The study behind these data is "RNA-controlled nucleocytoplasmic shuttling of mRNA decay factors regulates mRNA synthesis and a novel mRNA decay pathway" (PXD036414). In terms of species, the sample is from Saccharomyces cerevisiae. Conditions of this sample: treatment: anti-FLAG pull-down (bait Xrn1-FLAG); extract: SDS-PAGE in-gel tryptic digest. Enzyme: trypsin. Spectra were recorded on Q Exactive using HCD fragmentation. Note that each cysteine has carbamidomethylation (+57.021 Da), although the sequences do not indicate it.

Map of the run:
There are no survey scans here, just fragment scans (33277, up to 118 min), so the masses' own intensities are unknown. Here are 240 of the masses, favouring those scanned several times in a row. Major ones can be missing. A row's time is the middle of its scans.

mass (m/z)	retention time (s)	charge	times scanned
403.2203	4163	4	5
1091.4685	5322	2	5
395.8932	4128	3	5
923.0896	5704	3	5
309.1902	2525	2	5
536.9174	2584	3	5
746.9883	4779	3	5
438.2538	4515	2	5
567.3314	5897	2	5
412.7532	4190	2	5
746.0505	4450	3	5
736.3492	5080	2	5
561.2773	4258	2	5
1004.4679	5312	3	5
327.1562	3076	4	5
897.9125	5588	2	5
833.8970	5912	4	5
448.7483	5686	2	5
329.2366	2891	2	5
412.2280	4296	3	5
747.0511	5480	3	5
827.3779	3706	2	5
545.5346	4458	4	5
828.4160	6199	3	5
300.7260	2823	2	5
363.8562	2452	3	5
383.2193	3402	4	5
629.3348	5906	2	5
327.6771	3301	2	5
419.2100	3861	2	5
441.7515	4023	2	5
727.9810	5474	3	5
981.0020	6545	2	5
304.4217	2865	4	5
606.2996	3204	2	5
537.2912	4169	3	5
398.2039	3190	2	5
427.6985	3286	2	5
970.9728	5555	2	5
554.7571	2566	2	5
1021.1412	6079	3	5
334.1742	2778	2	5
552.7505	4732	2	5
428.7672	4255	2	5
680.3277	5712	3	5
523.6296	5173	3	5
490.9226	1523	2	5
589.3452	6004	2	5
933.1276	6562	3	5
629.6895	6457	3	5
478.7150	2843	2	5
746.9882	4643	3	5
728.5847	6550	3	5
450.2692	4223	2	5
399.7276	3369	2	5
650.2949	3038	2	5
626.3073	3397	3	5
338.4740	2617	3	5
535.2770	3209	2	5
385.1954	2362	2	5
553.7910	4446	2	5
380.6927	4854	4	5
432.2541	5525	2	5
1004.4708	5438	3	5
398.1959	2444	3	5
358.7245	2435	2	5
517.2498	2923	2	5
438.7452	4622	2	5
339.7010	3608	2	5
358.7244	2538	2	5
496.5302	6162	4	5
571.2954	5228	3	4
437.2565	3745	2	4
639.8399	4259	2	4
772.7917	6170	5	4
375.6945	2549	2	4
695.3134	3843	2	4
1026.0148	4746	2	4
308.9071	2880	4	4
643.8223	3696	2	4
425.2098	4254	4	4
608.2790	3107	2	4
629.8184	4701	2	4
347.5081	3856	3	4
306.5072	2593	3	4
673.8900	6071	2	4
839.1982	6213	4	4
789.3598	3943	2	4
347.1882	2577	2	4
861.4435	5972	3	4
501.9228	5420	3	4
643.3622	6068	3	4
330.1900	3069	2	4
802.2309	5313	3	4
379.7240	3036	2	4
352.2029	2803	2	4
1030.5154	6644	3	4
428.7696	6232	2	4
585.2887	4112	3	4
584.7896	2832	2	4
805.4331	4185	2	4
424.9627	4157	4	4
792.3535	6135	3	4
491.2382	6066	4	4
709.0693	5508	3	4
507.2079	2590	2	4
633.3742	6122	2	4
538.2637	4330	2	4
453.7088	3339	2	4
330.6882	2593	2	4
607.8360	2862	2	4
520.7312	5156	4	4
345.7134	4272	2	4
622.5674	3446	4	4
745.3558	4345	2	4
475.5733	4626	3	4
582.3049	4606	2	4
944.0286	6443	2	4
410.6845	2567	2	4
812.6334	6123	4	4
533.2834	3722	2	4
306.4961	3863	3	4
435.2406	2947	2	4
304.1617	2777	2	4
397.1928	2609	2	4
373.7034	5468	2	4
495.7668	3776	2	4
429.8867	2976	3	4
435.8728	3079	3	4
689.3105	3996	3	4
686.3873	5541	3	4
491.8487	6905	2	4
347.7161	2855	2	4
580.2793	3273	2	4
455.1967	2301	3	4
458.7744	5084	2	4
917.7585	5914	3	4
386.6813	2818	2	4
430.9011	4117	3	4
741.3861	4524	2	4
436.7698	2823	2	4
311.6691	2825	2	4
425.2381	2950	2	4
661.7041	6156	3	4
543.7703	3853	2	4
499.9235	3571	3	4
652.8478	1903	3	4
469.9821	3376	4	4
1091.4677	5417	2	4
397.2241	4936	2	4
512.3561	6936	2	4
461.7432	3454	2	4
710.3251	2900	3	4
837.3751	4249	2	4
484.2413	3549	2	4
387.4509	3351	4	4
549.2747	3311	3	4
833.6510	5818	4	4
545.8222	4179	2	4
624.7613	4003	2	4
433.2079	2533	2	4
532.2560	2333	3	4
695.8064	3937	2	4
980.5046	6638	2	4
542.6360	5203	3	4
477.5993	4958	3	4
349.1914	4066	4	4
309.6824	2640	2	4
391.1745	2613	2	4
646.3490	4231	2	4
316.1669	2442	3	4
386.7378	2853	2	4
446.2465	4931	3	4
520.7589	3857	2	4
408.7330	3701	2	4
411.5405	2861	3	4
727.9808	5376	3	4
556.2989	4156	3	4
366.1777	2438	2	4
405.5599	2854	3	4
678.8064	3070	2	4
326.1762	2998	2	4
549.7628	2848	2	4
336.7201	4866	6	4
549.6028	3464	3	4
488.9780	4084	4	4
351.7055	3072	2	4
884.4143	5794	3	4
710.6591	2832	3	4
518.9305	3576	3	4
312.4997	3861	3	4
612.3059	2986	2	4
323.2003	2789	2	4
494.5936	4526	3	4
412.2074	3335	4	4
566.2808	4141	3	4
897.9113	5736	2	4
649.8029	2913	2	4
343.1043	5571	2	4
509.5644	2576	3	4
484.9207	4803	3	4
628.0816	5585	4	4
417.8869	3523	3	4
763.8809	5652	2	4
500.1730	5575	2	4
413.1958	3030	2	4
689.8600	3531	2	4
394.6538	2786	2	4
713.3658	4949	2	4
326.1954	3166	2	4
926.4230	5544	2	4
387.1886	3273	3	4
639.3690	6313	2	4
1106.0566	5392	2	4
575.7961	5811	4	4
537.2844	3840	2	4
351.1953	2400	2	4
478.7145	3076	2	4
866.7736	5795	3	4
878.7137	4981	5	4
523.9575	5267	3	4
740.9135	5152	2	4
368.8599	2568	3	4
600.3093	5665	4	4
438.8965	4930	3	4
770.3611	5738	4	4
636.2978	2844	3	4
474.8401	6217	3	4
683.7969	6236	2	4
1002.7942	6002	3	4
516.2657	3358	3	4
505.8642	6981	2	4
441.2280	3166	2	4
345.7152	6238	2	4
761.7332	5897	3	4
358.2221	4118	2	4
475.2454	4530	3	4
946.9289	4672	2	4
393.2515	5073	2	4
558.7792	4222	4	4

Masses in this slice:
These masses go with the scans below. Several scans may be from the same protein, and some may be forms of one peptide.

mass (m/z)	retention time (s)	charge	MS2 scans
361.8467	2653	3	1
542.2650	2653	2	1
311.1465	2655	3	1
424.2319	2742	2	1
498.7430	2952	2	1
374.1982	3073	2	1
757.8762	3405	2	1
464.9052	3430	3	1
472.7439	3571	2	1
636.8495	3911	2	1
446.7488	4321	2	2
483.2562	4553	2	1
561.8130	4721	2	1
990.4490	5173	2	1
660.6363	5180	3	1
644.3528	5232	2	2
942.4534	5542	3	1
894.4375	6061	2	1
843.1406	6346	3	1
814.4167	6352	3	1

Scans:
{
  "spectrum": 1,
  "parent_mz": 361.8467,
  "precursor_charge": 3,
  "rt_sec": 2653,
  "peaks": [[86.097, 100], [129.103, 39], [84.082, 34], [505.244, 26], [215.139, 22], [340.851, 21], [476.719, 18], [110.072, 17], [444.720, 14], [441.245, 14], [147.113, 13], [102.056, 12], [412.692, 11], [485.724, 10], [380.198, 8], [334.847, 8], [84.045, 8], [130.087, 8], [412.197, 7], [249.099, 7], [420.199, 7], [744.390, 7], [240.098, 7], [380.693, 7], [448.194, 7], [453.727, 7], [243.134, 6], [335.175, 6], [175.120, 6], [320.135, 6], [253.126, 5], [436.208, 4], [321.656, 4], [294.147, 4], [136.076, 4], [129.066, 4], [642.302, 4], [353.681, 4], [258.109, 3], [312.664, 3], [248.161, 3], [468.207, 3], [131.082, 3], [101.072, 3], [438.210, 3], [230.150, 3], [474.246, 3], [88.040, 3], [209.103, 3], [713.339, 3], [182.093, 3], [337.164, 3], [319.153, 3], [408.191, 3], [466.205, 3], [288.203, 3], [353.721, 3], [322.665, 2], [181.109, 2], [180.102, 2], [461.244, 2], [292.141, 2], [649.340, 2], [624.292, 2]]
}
Peptide call: LEQAHPNM[Oxidation]K 0.99
Source protein: Ribosome biogenesis protein MAK21 (MAK21, Q12176)
Peak annotations: 84.045: E-H2O immonium, 84.082: K-NH3 immonium, 86.097: L/I immonium, 101.072: Q immonium, 102.056: E immonium, 110.072: H immonium, 129.103: y1-H2O, 130.087: y1-NH3, 147.113: y1, 181.109: internal-AH-CO, 209.103: internal-AH, 215.139: a2, 230.150: y2-CH4SO, 240.098: internal-EQ-H2O, 243.134: b2, 253.126: y4²⁺, 258.109: internal-EQ, 294.147: y2, 321.656: y5²⁺, 337.164: internal-QAH, 408.191: y3, 412.692: y7-NH3²⁺, 420.199: internal-AHPN, 441.245: y4-CH4SO, 453.727: y8-CH4SO²⁺, 466.205: internal-EQAH, 476.719: y8-H2O²⁺, 485.724: y8²⁺, 505.244: y4, 642.302: y5, 649.340: y6-CH4SO, 713.339: y6

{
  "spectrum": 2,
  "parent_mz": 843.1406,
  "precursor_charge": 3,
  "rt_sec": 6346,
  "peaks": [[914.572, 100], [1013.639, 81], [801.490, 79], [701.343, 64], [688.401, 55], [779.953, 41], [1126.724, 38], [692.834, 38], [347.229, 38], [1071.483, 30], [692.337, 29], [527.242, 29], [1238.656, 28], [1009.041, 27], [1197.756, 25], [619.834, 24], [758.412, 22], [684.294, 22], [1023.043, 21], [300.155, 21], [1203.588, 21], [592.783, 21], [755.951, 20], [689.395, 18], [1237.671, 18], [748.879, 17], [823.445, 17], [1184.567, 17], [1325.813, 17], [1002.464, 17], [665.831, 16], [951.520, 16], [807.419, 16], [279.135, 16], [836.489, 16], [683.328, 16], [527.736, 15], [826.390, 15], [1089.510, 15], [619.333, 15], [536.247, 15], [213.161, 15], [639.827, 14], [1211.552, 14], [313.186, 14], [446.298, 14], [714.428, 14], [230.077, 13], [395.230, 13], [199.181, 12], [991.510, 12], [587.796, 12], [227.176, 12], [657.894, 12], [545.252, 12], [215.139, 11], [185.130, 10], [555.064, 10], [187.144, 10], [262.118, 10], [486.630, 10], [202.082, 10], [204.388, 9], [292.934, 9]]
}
Peptide call: ITHSSNFNTSIQALVLINQVTVK 0.90
Source protein: Ribosome biogenesis protein MAK21 (MAK21, Q12176)
Peak annotations: 185.130: internal-AL, 187.144: a2, 199.181: internal-LI-CO, 202.082: internal-SN, 213.161: internal-LV, 215.139: b2, 227.176: internal-LI, 262.118: internal-NF, 313.186: internal-IQA, 347.229: y3, 446.298: y4, 536.247: b10-H2O²⁺, 545.252: b10²⁺, 592.783: b11-H2O²⁺, 665.831: b12²⁺, 688.401: y6, 692.337: b13-H2O²⁺, 692.834: b13-NH3²⁺, 701.343: b13²⁺, 748.879: b14-H2O²⁺, 801.490: y7, 807.419: b15²⁺, 914.572: y8, 1002.464: b9, 1013.639: y9, 1071.483: b10-H2O, 1089.510: b10, 1126.724: y10, 1184.567: b11-H2O, 1197.756: y11, 1325.813: y12

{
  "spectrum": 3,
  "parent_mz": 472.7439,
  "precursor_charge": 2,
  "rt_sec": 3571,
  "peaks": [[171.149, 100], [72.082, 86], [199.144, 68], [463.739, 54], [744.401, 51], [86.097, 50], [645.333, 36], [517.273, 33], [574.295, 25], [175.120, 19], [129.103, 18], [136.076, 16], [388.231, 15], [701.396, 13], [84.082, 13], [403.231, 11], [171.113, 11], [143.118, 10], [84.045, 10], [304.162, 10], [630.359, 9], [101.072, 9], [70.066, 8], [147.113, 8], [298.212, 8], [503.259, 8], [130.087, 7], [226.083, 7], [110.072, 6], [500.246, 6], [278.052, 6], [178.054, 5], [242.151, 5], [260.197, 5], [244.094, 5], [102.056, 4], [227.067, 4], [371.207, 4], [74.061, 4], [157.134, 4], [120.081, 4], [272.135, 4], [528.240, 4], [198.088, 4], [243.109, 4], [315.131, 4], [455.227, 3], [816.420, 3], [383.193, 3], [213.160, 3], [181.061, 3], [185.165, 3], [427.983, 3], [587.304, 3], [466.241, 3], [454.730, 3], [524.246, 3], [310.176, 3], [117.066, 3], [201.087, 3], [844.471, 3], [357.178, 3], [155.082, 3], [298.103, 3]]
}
Peptide call: QDALNVER 0.99
Source protein: Ribosome biogenesis protein MAK21 (MAK21, Q12176)
Peak annotations: 72.082: V immonium, 84.045: E-H2O immonium, 86.097: L/I immonium, 101.072: a1, 102.056: E immonium, 175.120: y1, 226.083: b2-H2O, 227.067: b2-NH3, 244.094: b2, 298.103: b3-NH3, 304.162: y2, 315.131: b3, 403.231: y3, 463.739: precursor-H2O²⁺, 500.246: y4-NH3, 517.273: y4, 524.246: b5-H2O, 630.359: y5, 701.396: y6, 816.420: y7
Looks chimeric with: VVVAADVNR, charge 2, m/z 471.77; its peaks: 199.144: b2, 298.212: b3, 388.231: y3, 503.259: y4, 574.295: y5, 645.333: y6, 744.401: y7

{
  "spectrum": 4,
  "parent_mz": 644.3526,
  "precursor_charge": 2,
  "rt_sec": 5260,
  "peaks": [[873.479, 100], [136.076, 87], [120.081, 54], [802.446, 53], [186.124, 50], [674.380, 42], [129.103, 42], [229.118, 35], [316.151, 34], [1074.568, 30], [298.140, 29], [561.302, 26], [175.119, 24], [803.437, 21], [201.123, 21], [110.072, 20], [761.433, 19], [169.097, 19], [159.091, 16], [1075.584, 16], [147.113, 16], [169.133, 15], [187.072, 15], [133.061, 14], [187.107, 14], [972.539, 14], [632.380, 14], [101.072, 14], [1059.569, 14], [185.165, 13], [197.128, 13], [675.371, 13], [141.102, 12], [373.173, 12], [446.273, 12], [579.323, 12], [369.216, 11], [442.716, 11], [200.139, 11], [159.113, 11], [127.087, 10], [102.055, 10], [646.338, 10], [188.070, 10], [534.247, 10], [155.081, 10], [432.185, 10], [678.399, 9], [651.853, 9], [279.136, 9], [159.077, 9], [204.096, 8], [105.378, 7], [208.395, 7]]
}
Peptide call: LDSVAQLDASLR 0.99
Source protein: Small ribosomal subunit protein uS4m (NAM9, P27929)
Peak annotations: 101.072: Q immonium, 175.119: y1, 201.123: a2, 229.118: b2, 298.140: b3-H2O, 316.151: b3, 373.173: internal-DSVA, 446.273: y4, 561.302: y5, 674.380: y6, 802.446: y7, 873.479: y8, 972.539: y9, 1059.569: y10

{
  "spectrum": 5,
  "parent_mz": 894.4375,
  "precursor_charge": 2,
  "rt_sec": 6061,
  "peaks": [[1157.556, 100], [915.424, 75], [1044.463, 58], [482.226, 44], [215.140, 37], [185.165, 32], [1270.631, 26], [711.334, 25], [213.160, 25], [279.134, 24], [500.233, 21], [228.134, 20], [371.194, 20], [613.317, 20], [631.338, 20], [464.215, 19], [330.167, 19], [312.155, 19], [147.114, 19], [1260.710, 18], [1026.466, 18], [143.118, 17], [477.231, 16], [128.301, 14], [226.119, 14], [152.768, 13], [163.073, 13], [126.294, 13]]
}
Peptide call: ELSSTIIEGFSFENSK 0.99
Source protein: U3 small nucleolar RNA-associated protein 8 (UTP8, P53276)
Peak annotations: 147.114: y1, 215.140: a2, 312.155: b3-H2O, 330.167: b3, 477.231: y4, 500.233: b5-H2O, 613.317: b6-H2O, 631.338: b6, 711.334: y6, 915.424: y8, 1026.466: y9-H2O, 1044.463: y9, 1157.556: y10, 1270.631: y11

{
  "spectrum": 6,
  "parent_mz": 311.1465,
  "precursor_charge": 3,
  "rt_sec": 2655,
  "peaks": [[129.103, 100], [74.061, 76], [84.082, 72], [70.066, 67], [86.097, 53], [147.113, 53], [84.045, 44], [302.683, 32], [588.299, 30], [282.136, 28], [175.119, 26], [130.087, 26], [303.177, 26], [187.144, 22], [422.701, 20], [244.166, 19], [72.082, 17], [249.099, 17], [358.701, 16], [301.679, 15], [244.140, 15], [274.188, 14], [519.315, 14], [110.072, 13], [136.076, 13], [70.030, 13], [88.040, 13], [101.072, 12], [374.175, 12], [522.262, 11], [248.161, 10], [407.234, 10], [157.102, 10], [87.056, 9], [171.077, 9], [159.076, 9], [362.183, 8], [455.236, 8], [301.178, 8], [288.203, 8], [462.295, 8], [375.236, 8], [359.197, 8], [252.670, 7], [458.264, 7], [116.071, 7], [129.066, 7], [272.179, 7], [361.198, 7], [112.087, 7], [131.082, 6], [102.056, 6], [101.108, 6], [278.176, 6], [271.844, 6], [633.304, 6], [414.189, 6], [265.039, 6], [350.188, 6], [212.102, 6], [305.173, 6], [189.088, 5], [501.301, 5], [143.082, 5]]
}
Peptide call: SPNHDYAK 0.98
Source protein: Cysteine--tRNA ligase (YNL247W, P53852)
Peak annotations: 70.066: P immonium, 74.061: y1²⁺, 84.082: K-NH3 immonium, 87.056: N immonium, 88.040: D immonium, 101.108: K immonium, 110.072: H immonium, 129.103: y1-H2O, 130.087: y1-NH3, 136.076: Y immonium, 147.113: y1, 282.136: y7³⁺, 374.175: y6²⁺, 414.189: y7-NH3²⁺, 422.701: y7²⁺, 633.304: y5

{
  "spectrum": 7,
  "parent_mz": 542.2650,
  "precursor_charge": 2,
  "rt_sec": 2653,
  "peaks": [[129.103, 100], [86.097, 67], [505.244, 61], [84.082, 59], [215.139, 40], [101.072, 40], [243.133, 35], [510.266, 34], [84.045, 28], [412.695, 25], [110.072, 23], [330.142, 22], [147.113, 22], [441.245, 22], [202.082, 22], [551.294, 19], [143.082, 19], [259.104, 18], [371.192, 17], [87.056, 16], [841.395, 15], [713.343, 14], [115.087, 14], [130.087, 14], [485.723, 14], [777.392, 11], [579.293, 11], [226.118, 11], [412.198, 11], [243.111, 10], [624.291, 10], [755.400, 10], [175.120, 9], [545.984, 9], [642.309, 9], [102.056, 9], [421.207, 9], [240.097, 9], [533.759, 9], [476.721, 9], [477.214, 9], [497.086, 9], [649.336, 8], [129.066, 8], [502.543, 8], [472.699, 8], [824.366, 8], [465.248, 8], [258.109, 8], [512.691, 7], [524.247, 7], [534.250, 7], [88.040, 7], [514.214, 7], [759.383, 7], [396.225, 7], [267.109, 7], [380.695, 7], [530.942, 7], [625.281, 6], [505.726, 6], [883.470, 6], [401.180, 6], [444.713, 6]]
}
The same neutral mass as scan 1, in a different charge state and at about the same time. Shared peaks include that scan's b2, y1, y4, y5, y6 and y8²⁺.
Peptide call: LEQAHPNM[Oxidation]K 0.99
Source protein: Ribosome biogenesis protein MAK21 (MAK21, Q12176)
Peak annotations: 84.045: E-H2O immonium, 84.082: K-NH3 immonium, 86.097: L/I immonium, 87.056: N immonium, 101.072: Q immonium, 102.056: E immonium, 110.072: H immonium, 129.103: y1-H2O, 130.087: y1-NH3, 147.113: y1, 215.139: a2, 243.133: b2, 371.192: b3, 412.695: y7-NH3²⁺, 421.207: y7²⁺, 441.245: y4-CH4SO, 476.721: y8-H2O²⁺, 477.214: y8-NH3²⁺, 485.723: y8²⁺, 505.244: y4, 510.266: precursor-CH4SO²⁺, 533.759: precursor-NH3²⁺, 551.294: a5, 579.293: b5, 625.281: y5-NH3, 642.309: y5, 713.343: y6, 824.366: y7-NH3, 841.395: y7

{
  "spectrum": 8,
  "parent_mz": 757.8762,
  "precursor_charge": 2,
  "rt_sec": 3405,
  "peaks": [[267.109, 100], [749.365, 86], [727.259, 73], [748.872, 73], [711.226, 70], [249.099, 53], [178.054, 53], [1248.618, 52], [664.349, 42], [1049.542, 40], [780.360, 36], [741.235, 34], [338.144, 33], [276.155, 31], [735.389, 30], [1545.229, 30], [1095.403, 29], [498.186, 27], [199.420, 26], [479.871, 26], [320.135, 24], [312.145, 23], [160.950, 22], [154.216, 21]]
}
Peptide call: EHAQSNIASSTIEK 0.90
Source protein: Ribosome biogenesis protein MAK21 (MAK21, Q12176)
Peak annotations: 249.099: b2-H2O, 267.109: b2, 276.155: y2, 320.135: b3-H2O, 338.144: b3, 664.349: y6, 735.389: y7, 748.872: precursor-H2O²⁺, 749.365: precursor-NH3²⁺, 780.360: b7, 1049.542: y10

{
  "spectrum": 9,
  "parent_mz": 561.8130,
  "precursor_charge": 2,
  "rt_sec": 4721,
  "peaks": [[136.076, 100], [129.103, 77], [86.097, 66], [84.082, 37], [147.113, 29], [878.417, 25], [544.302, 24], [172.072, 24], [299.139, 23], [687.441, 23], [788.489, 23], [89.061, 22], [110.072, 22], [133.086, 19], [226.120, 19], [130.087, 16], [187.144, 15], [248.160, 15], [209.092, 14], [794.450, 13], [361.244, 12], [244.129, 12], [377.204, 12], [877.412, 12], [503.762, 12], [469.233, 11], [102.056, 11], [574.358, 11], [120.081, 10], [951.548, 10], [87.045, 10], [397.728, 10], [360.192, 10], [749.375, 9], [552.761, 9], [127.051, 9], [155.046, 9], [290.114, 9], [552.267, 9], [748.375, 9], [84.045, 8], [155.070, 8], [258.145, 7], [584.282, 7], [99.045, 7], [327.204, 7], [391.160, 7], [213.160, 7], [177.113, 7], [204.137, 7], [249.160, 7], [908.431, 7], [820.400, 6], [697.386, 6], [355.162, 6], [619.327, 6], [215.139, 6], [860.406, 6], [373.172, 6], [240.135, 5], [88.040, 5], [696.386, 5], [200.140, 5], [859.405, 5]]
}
Peptide call: GNYTLNVITK 0.99
Source protein: U3 small nucleolar RNA-associated protein 8 (UTP8, P53276)
Peak annotations: 84.082: K-NH3 immonium, 86.097: L/I immonium, 129.103: y1-H2O, 130.087: y1-NH3, 136.076: Y immonium, 147.113: y1, 155.046: b2-NH3, 172.072: b2, 248.160: y2, 327.204: internal-LNV, 361.244: y3, 574.358: y5, 687.441: y6, 788.489: y7, 951.548: y8

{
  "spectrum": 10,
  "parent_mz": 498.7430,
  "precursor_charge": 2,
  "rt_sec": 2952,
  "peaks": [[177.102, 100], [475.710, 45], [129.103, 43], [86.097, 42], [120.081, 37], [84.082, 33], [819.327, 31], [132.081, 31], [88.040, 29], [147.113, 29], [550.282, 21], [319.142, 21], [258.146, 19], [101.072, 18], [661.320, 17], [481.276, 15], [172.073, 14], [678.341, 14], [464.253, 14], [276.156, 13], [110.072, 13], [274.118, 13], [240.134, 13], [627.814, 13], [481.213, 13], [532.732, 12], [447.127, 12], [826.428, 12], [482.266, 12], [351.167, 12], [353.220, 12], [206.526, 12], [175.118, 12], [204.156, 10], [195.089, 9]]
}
Peptide call: NGFQTGSASK 0.80; none of these 0.20
Source protein: Large ribosomal subunit protein eL37A (RPL37A, P49166), if the peptide is right
Peak annotations: 84.082: K-NH3 immonium, 101.072: Q immonium, 120.081: F immonium, 129.103: y1-H2O, 147.113: y1, 172.073: b2, 319.142: b3, 550.282: y6, 661.320: y7-NH3, 678.341: y7

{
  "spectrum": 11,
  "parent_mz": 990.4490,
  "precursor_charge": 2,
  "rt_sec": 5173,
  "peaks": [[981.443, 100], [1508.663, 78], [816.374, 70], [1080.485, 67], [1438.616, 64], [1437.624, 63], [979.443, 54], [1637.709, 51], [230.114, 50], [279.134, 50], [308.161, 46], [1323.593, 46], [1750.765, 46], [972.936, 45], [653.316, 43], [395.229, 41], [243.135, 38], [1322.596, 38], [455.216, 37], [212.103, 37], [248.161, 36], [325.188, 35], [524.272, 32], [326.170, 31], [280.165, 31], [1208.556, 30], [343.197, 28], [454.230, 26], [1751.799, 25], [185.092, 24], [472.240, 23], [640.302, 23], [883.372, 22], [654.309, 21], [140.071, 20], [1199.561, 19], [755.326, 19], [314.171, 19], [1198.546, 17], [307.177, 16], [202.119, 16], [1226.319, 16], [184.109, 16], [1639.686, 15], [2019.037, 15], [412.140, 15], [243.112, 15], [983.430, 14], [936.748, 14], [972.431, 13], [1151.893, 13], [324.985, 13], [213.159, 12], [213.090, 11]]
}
Peptide call: QTLEADNQTYYEEFTK 0.99
Source protein: Ribosome biogenesis protein MAK21 (MAK21, Q12176)
Peak annotations: 202.119: a2, 212.103: b2-H2O, 213.090: b2-NH3, 230.114: b2, 243.135: internal-LE, 248.161: y2, 314.171: internal-LEA, 325.188: b3-H2O, 326.170: b3-NH3, 343.197: b3, 395.229: y3, 454.230: b4-H2O, 455.216: b4-NH3, 472.240: b4, 524.272: y4, 640.302: b6-H2O, 653.316: y5, 755.326: b7-NH3, 816.374: y6, 883.372: b8-NH3, 979.443: y7, 981.443: precursor-H2O²⁺, 983.430: b9-H2O, 1080.485: y8, 1208.556: y9, 1322.596: y10, 1323.593: y10 13C, 1437.624: y11, 1438.616: b12-H2O, 1508.663: y12, 1637.709: y13, 1750.765: y14

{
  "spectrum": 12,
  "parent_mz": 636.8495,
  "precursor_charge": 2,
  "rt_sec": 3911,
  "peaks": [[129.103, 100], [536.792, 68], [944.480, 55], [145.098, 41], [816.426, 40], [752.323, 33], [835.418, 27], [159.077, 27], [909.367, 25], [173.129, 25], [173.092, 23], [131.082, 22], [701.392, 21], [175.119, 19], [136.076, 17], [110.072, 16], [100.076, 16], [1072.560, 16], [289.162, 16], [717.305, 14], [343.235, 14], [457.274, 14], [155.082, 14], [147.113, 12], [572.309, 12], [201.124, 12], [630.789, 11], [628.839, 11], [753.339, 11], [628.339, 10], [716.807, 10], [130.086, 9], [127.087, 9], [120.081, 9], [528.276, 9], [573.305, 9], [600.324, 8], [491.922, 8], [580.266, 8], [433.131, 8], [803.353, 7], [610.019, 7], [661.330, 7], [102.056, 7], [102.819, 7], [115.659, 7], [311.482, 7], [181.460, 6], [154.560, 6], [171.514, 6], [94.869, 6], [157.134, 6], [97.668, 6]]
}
Relative to scan 3, this peptide measures about 328.21 Da heavier. The peaks in common include that scan's y1, y6 and y7. Moved by the same mass: scan 3's b2 to 572.309 (b5 here).
Peptide call: SLKQDALNVER 0.99
Source protein: Ribosome biogenesis protein MAK21 (MAK21, Q12176)
Peak annotations: 102.056: E immonium, 173.129: a2, 175.119: y1, 201.124: b2, 457.274: b4, 528.276: y9-NH3²⁺, 536.792: y9²⁺, 572.309: b5, 628.339: precursor-NH3²⁺, 628.839: precursor-NH3²⁺ 13C, 701.392: y6, 816.426: y7, 944.480: y8, 1072.560: y9

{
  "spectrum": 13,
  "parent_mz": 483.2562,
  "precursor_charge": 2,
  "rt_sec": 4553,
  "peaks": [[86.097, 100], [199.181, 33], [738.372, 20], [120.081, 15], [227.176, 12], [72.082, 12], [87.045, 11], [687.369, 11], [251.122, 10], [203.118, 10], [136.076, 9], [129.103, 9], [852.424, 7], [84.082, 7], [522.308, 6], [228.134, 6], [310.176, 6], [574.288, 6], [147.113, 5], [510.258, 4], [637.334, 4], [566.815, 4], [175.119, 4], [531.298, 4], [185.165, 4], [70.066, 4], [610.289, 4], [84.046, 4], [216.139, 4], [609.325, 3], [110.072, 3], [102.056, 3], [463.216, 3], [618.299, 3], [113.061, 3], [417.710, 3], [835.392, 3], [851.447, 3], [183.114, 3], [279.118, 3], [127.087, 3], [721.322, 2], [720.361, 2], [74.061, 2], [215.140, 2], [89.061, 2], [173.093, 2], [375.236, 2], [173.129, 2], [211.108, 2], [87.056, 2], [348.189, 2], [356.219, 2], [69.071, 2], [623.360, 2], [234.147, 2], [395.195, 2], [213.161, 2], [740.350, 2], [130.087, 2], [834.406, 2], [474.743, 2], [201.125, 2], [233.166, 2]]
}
Peptide call: INTDFISR 0.99
Source protein: AP-3 complex subunit delta (APL5, Q08951)
Peak annotations: 74.061: T immonium, 86.097: L/I immonium, 87.056: N immonium, 120.081: F immonium, 173.129: internal-IS-CO, 175.119: y1, 183.114: internal-IS-H2O, 201.125: internal-IS, 211.108: b2-NH3, 228.134: b2, 375.236: y3, 417.710: y7-H2O²⁺, 474.743: precursor-NH3²⁺, 522.308: y4, 637.334: y5, 720.361: y6-H2O, 738.372: y6, 834.406: y7-H2O, 835.392: y7-NH3, 852.424: y7

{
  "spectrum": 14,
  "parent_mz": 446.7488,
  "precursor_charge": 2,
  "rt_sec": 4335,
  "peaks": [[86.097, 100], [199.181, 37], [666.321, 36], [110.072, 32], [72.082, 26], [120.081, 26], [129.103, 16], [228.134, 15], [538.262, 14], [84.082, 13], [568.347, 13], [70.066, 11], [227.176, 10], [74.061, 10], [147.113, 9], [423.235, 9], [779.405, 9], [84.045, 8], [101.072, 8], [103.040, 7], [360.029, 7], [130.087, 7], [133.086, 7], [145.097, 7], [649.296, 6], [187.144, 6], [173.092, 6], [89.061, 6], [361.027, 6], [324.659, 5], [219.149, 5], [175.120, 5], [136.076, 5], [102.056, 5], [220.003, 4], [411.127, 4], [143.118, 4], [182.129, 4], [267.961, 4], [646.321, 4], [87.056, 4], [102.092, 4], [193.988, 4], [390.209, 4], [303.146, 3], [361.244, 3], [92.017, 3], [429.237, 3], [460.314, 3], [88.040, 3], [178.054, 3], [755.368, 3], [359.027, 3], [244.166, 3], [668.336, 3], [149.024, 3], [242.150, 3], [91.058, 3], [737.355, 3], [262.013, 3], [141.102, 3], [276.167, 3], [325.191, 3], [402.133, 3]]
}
Peptide call: ILQDFTR 0.99
Source protein: U3 small nucleolar RNA-associated protein 8 (UTP8, P53276)
Peak annotations: 74.061: T immonium, 84.045: Q-NH3 immonium, 86.097: L/I immonium, 88.040: D immonium, 101.072: Q immonium, 120.081: F immonium, 175.120: y1, 199.181: a2, 227.176: b2, 242.150: internal-LQ, 276.167: y2, 324.659: y5-H2O²⁺, 390.209: y6²⁺, 423.235: y3, 538.262: y4, 649.296: y5-NH3, 666.321: y5, 779.405: y6

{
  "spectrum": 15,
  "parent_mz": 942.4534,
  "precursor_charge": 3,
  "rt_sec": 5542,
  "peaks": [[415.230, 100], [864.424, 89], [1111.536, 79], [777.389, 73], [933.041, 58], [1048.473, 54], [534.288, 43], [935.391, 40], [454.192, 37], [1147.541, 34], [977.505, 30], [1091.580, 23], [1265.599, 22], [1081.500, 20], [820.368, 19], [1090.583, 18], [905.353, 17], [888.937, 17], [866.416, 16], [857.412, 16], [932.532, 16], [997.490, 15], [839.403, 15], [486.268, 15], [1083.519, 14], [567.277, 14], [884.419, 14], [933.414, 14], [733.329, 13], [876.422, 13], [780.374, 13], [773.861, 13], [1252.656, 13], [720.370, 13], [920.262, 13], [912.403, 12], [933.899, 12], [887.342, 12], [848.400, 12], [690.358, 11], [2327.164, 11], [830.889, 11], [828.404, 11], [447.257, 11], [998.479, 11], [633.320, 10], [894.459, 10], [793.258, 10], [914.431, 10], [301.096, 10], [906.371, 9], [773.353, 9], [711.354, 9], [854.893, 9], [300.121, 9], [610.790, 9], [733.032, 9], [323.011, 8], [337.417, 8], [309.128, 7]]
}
Peptide call: ASCFPAHILNPGPSDIVIDSCSAPGNK at M+1 0.90
Source protein: 25S rRNA (cytosine(2278)-C(5))-methyltransferase (RCM1, P53972)
Peak annotations: 300.121: internal-PSD, 301.096: b3-H2O, 415.230: y4, 454.192: internal-PGPSD, 486.268: y5, 567.277: internal-PGPSDI, 733.329: y7, 773.861: b15-H2O²⁺, 780.374: y15²⁺, 820.368: y8, 830.889: b16-NH3²⁺, 839.403: b16²⁺, 848.400: y17-H2O²⁺, 857.412: y17²⁺, 884.419: b8, 888.937: b17²⁺, 914.431: y18²⁺, 935.391: y9, 997.490: b9, 1048.473: y10, 1111.536: b10, 1147.541: y11, 1265.599: b12

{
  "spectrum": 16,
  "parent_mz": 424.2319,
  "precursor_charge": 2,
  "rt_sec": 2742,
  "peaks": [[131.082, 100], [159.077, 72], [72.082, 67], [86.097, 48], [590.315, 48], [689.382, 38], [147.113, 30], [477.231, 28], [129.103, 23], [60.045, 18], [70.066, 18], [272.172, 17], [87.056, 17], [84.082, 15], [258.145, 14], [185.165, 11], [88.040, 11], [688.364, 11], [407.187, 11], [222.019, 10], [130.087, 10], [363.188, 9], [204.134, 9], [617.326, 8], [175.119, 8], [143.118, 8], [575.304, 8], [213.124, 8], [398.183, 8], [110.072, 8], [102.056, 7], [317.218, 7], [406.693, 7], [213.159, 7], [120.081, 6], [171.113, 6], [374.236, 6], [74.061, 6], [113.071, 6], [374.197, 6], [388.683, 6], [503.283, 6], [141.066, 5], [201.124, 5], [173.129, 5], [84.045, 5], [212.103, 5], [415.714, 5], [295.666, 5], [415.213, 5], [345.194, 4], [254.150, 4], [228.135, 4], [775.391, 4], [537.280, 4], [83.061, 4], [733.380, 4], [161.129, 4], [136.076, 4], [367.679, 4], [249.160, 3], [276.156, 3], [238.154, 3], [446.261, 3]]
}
Peptide call: SAVINSEK 0.99
Source protein: U3 small nucleolar RNA-associated protein 8 (UTP8, P53276)
Peak annotations: 60.045: a1, 72.082: V immonium, 84.045: E-H2O immonium, 84.082: K-NH3 immonium, 86.097: L/I immonium, 87.056: N immonium, 102.056: E immonium, 129.103: y1-H2O, 130.087: y1-NH3, 131.082: a2, 141.066: b2-H2O, 143.118: internal-AV-CO, 147.113: y1, 159.077: b2, 171.113: internal-AV, 185.165: internal-VI-CO, 213.159: internal-VI, 228.135: internal-IN, 258.145: b3, 276.156: y2, 345.194: y6²⁺, 363.188: y3, 415.714: precursor-NH3²⁺, 477.231: y4, 590.315: y5, 689.382: y6

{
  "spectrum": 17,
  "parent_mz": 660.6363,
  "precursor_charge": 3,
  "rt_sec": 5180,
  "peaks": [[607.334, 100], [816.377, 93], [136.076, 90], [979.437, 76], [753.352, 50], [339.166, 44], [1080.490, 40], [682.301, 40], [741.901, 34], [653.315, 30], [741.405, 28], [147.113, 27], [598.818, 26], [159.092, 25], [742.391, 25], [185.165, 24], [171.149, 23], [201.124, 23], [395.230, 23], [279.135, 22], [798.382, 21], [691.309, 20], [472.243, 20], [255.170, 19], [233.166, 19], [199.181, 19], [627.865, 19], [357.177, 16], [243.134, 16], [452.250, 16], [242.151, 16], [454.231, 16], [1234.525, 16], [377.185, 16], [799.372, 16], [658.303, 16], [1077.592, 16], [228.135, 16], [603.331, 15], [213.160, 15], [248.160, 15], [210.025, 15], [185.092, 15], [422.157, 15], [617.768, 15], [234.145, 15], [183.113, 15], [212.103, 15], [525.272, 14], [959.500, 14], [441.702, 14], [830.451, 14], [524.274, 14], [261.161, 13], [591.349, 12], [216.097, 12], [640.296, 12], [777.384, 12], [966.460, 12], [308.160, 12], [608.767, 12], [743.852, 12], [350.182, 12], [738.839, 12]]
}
Same neutral mass as scan 11, in a different charge state and at about the same time. Recurring here: that scan's b4, y2, y3, y4, y5, y6, y7 and y8.
Peptide call: QTLEADNQTYYEEFTK 0.99
Source protein: Ribosome biogenesis protein MAK21 (MAK21, Q12176)
Peak annotations: 136.076: Y immonium, 147.113: y1, 212.103: b2-H2O, 248.160: y2, 395.230: y3, 422.157: internal-YEE, 454.231: b4-H2O, 472.243: b4, 524.274: y4, 525.272: b5-H2O, 640.296: b6-H2O, 653.315: y5, 658.303: b6, 816.377: y6, 979.437: y7, 1080.490: y8

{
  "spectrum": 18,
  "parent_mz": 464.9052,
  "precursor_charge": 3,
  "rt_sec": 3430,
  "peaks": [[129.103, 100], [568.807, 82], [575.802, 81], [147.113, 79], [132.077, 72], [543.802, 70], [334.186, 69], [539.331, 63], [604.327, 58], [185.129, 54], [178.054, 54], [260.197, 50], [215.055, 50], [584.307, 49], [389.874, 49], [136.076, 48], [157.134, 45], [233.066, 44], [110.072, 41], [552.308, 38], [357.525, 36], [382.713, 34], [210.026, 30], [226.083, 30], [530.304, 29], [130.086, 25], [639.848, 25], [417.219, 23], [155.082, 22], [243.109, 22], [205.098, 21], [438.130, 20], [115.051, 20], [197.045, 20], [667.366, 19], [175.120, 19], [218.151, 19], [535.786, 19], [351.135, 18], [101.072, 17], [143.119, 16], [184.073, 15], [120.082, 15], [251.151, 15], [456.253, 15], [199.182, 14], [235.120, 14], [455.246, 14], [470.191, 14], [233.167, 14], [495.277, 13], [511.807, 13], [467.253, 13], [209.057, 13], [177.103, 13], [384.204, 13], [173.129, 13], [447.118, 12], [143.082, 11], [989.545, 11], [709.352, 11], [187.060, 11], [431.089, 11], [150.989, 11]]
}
Peptide call: NQPGLSM[Oxidation]M[Oxidation]LNKK 0.60; none of these 0.40
Source protein: Ribosome biogenesis protein MAK21 (MAK21, Q12176), if the peptide is right
Peak annotations: 101.072: Q immonium, 129.103: y1-H2O, 130.086: y1-NH3, 147.113: y1, 226.083: b2-NH3, 243.109: b2, 384.204: y10³⁺, 543.802: y10-CH4SO²⁺, 575.802: y10²⁺, 989.545: y9-CH4SO

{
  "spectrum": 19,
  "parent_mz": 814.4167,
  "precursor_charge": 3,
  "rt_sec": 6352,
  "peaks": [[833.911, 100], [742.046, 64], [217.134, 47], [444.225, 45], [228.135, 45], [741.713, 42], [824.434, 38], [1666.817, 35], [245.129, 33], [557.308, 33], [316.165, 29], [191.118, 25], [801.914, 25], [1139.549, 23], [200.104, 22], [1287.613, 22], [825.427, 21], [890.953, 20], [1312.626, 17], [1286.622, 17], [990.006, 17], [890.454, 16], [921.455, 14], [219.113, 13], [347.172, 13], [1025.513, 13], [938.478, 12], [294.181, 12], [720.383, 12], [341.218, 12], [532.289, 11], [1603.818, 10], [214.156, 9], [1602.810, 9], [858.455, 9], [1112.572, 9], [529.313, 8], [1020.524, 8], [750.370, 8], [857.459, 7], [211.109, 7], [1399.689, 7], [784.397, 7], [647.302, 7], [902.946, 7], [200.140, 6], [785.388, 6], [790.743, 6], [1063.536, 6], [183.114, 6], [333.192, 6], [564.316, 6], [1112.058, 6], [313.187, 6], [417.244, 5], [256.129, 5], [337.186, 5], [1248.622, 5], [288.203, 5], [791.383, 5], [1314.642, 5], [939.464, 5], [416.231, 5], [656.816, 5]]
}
Peptide call: AFPFAQIPASVYEVHM[Oxidation]ETLFK 0.99
Source protein: Ribosome biogenesis protein MAK21 (MAK21, Q12176)
Peak annotations: 191.118: a2, 219.113: b2, 256.129: internal-PAS, 294.181: y2, 313.187: internal-AQI, 316.165: b3, 347.172: internal-FAQ, 444.225: internal-PFAQ, 557.308: internal-PFAQI, 647.302: internal-PASVYE, 656.816: y10²⁺, 741.713: y19³⁺, 742.046: y19³⁺ 13C, 784.397: y6, 785.388: y13²⁺, 801.914: y14-CH4SO²⁺, 833.911: y14²⁺, 857.459: y7-CH4SO, 858.455: y15-CH4SO²⁺, 890.454: y15²⁺, 890.953: y15²⁺ 13C, 902.946: b16²⁺, 921.455: y7, 990.006: y17²⁺, 1020.524: y8, 1063.536: y18²⁺, 1112.058: y19²⁺, 1112.572: b11-NH3, 1139.549: b20-NH3²⁺, 1248.622: y10-CH4SO, 1312.626: y10, 1602.810: y14-CH4SO, 1603.818: y14-CH4SO 13C, 1666.817: y14
Looks chimeric with: LNLFNSNPYFELR, charge 2, m/z 813.92; its peaks: 228.135: b2, 288.203: y2, 341.218: b3, 417.244: y3, 564.316: y4, 824.434: y6, 938.478: y7, 1025.513: y8, 1286.622: y10

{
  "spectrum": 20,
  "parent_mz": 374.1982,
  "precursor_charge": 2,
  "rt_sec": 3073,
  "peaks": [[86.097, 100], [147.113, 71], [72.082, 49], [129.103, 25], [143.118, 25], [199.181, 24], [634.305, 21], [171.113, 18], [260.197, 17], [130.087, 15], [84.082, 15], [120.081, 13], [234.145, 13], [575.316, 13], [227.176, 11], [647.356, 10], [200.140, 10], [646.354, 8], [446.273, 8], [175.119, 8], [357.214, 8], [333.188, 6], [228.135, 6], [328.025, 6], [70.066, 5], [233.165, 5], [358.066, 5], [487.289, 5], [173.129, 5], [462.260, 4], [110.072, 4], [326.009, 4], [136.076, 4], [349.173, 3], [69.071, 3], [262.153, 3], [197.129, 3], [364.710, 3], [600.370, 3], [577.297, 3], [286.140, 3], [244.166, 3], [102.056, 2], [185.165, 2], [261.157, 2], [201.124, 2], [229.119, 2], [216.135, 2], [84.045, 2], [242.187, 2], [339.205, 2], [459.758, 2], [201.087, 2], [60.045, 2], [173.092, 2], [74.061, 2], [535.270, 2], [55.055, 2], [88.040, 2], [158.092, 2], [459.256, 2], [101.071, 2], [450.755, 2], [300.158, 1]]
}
Peptide call: IGDIDSK 0.99
Source protein: Ribosome biogenesis protein MAK21 (MAK21, Q12176)
Peak annotations: 60.045: S immonium, 84.082: K-NH3 immonium, 86.097: L/I immonium, 88.040: D immonium, 129.103: y1-H2O, 130.087: y1-NH3, 143.118: a2, 147.113: y1, 171.113: b2, 201.124: internal-DI-CO, 216.135: y2-H2O, 229.119: internal-DI, 234.145: y2, 286.140: b3, 349.173: y3, 462.260: y4, 634.305: y6
Looks chimeric with: VAELASR, charge 2, m/z 373.21; its peaks: 175.119: y1, 262.153: y2, 300.158: b3, 333.188: y3, 446.273: y4, 575.316: y5, 646.354: y6

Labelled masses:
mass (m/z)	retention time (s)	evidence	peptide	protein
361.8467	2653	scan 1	LEQAHPNM[Oxidation]K	MAK21
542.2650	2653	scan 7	LEQAHPNM[Oxidation]K	MAK21
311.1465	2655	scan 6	SPNHDYAK	YNL247W
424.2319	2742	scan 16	SAVINSEK	UTP8
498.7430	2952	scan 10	NGFQTGSASK (uncertain)	RPL37A, if the peptide is right
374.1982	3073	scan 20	IGDIDSK	MAK21
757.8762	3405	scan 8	EHAQSNIASSTIEK	MAK21
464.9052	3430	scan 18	NQPGLSM[Oxidation]M[Oxidation]LNKK (uncertain)	MAK21, if the peptide is right
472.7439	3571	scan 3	QDALNVER	MAK21
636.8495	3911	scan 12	SLKQDALNVER	MAK21
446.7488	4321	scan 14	ILQDFTR	UTP8
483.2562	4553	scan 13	INTDFISR	APL5
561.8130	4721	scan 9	GNYTLNVITK	UTP8
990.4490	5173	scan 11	QTLEADNQTYYEEFTK	MAK21
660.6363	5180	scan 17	QTLEADNQTYYEEFTK	MAK21
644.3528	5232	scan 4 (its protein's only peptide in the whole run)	LDSVAQLDASLR	NAM9 (rests on one peptide)
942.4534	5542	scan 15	ASCFPAHILNPGPSDIVIDSCSAPGNK at M+1	RCM1
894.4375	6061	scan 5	ELSSTIIEGFSFENSK	UTP8
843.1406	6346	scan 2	ITHSSNFNTSIQALVLINQVTVK	MAK21
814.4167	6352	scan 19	AFPFAQIPASVYEVHM[Oxidation]ETLFK	MAK21

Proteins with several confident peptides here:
- Scans 1, 2, 3, 7, 8, 11, 12, 17, 19 and 20: 8 peptides of Ribosome biogenesis protein MAK21 (MAK21, Q12176). These scans cover residues 141-154, 251-266, 420-426, 438-446, 567-610 and 647-657 of its 1025 residues. Scan 18 may belong here too.
- Scans 5, 9, 14 and 16: 4 peptides of U3 small nucleolar RNA-associated protein 8 (UTP8, P53276). These scans cover residues 125-134, 261-276, 366-373 and 586-592 of its 713 residues.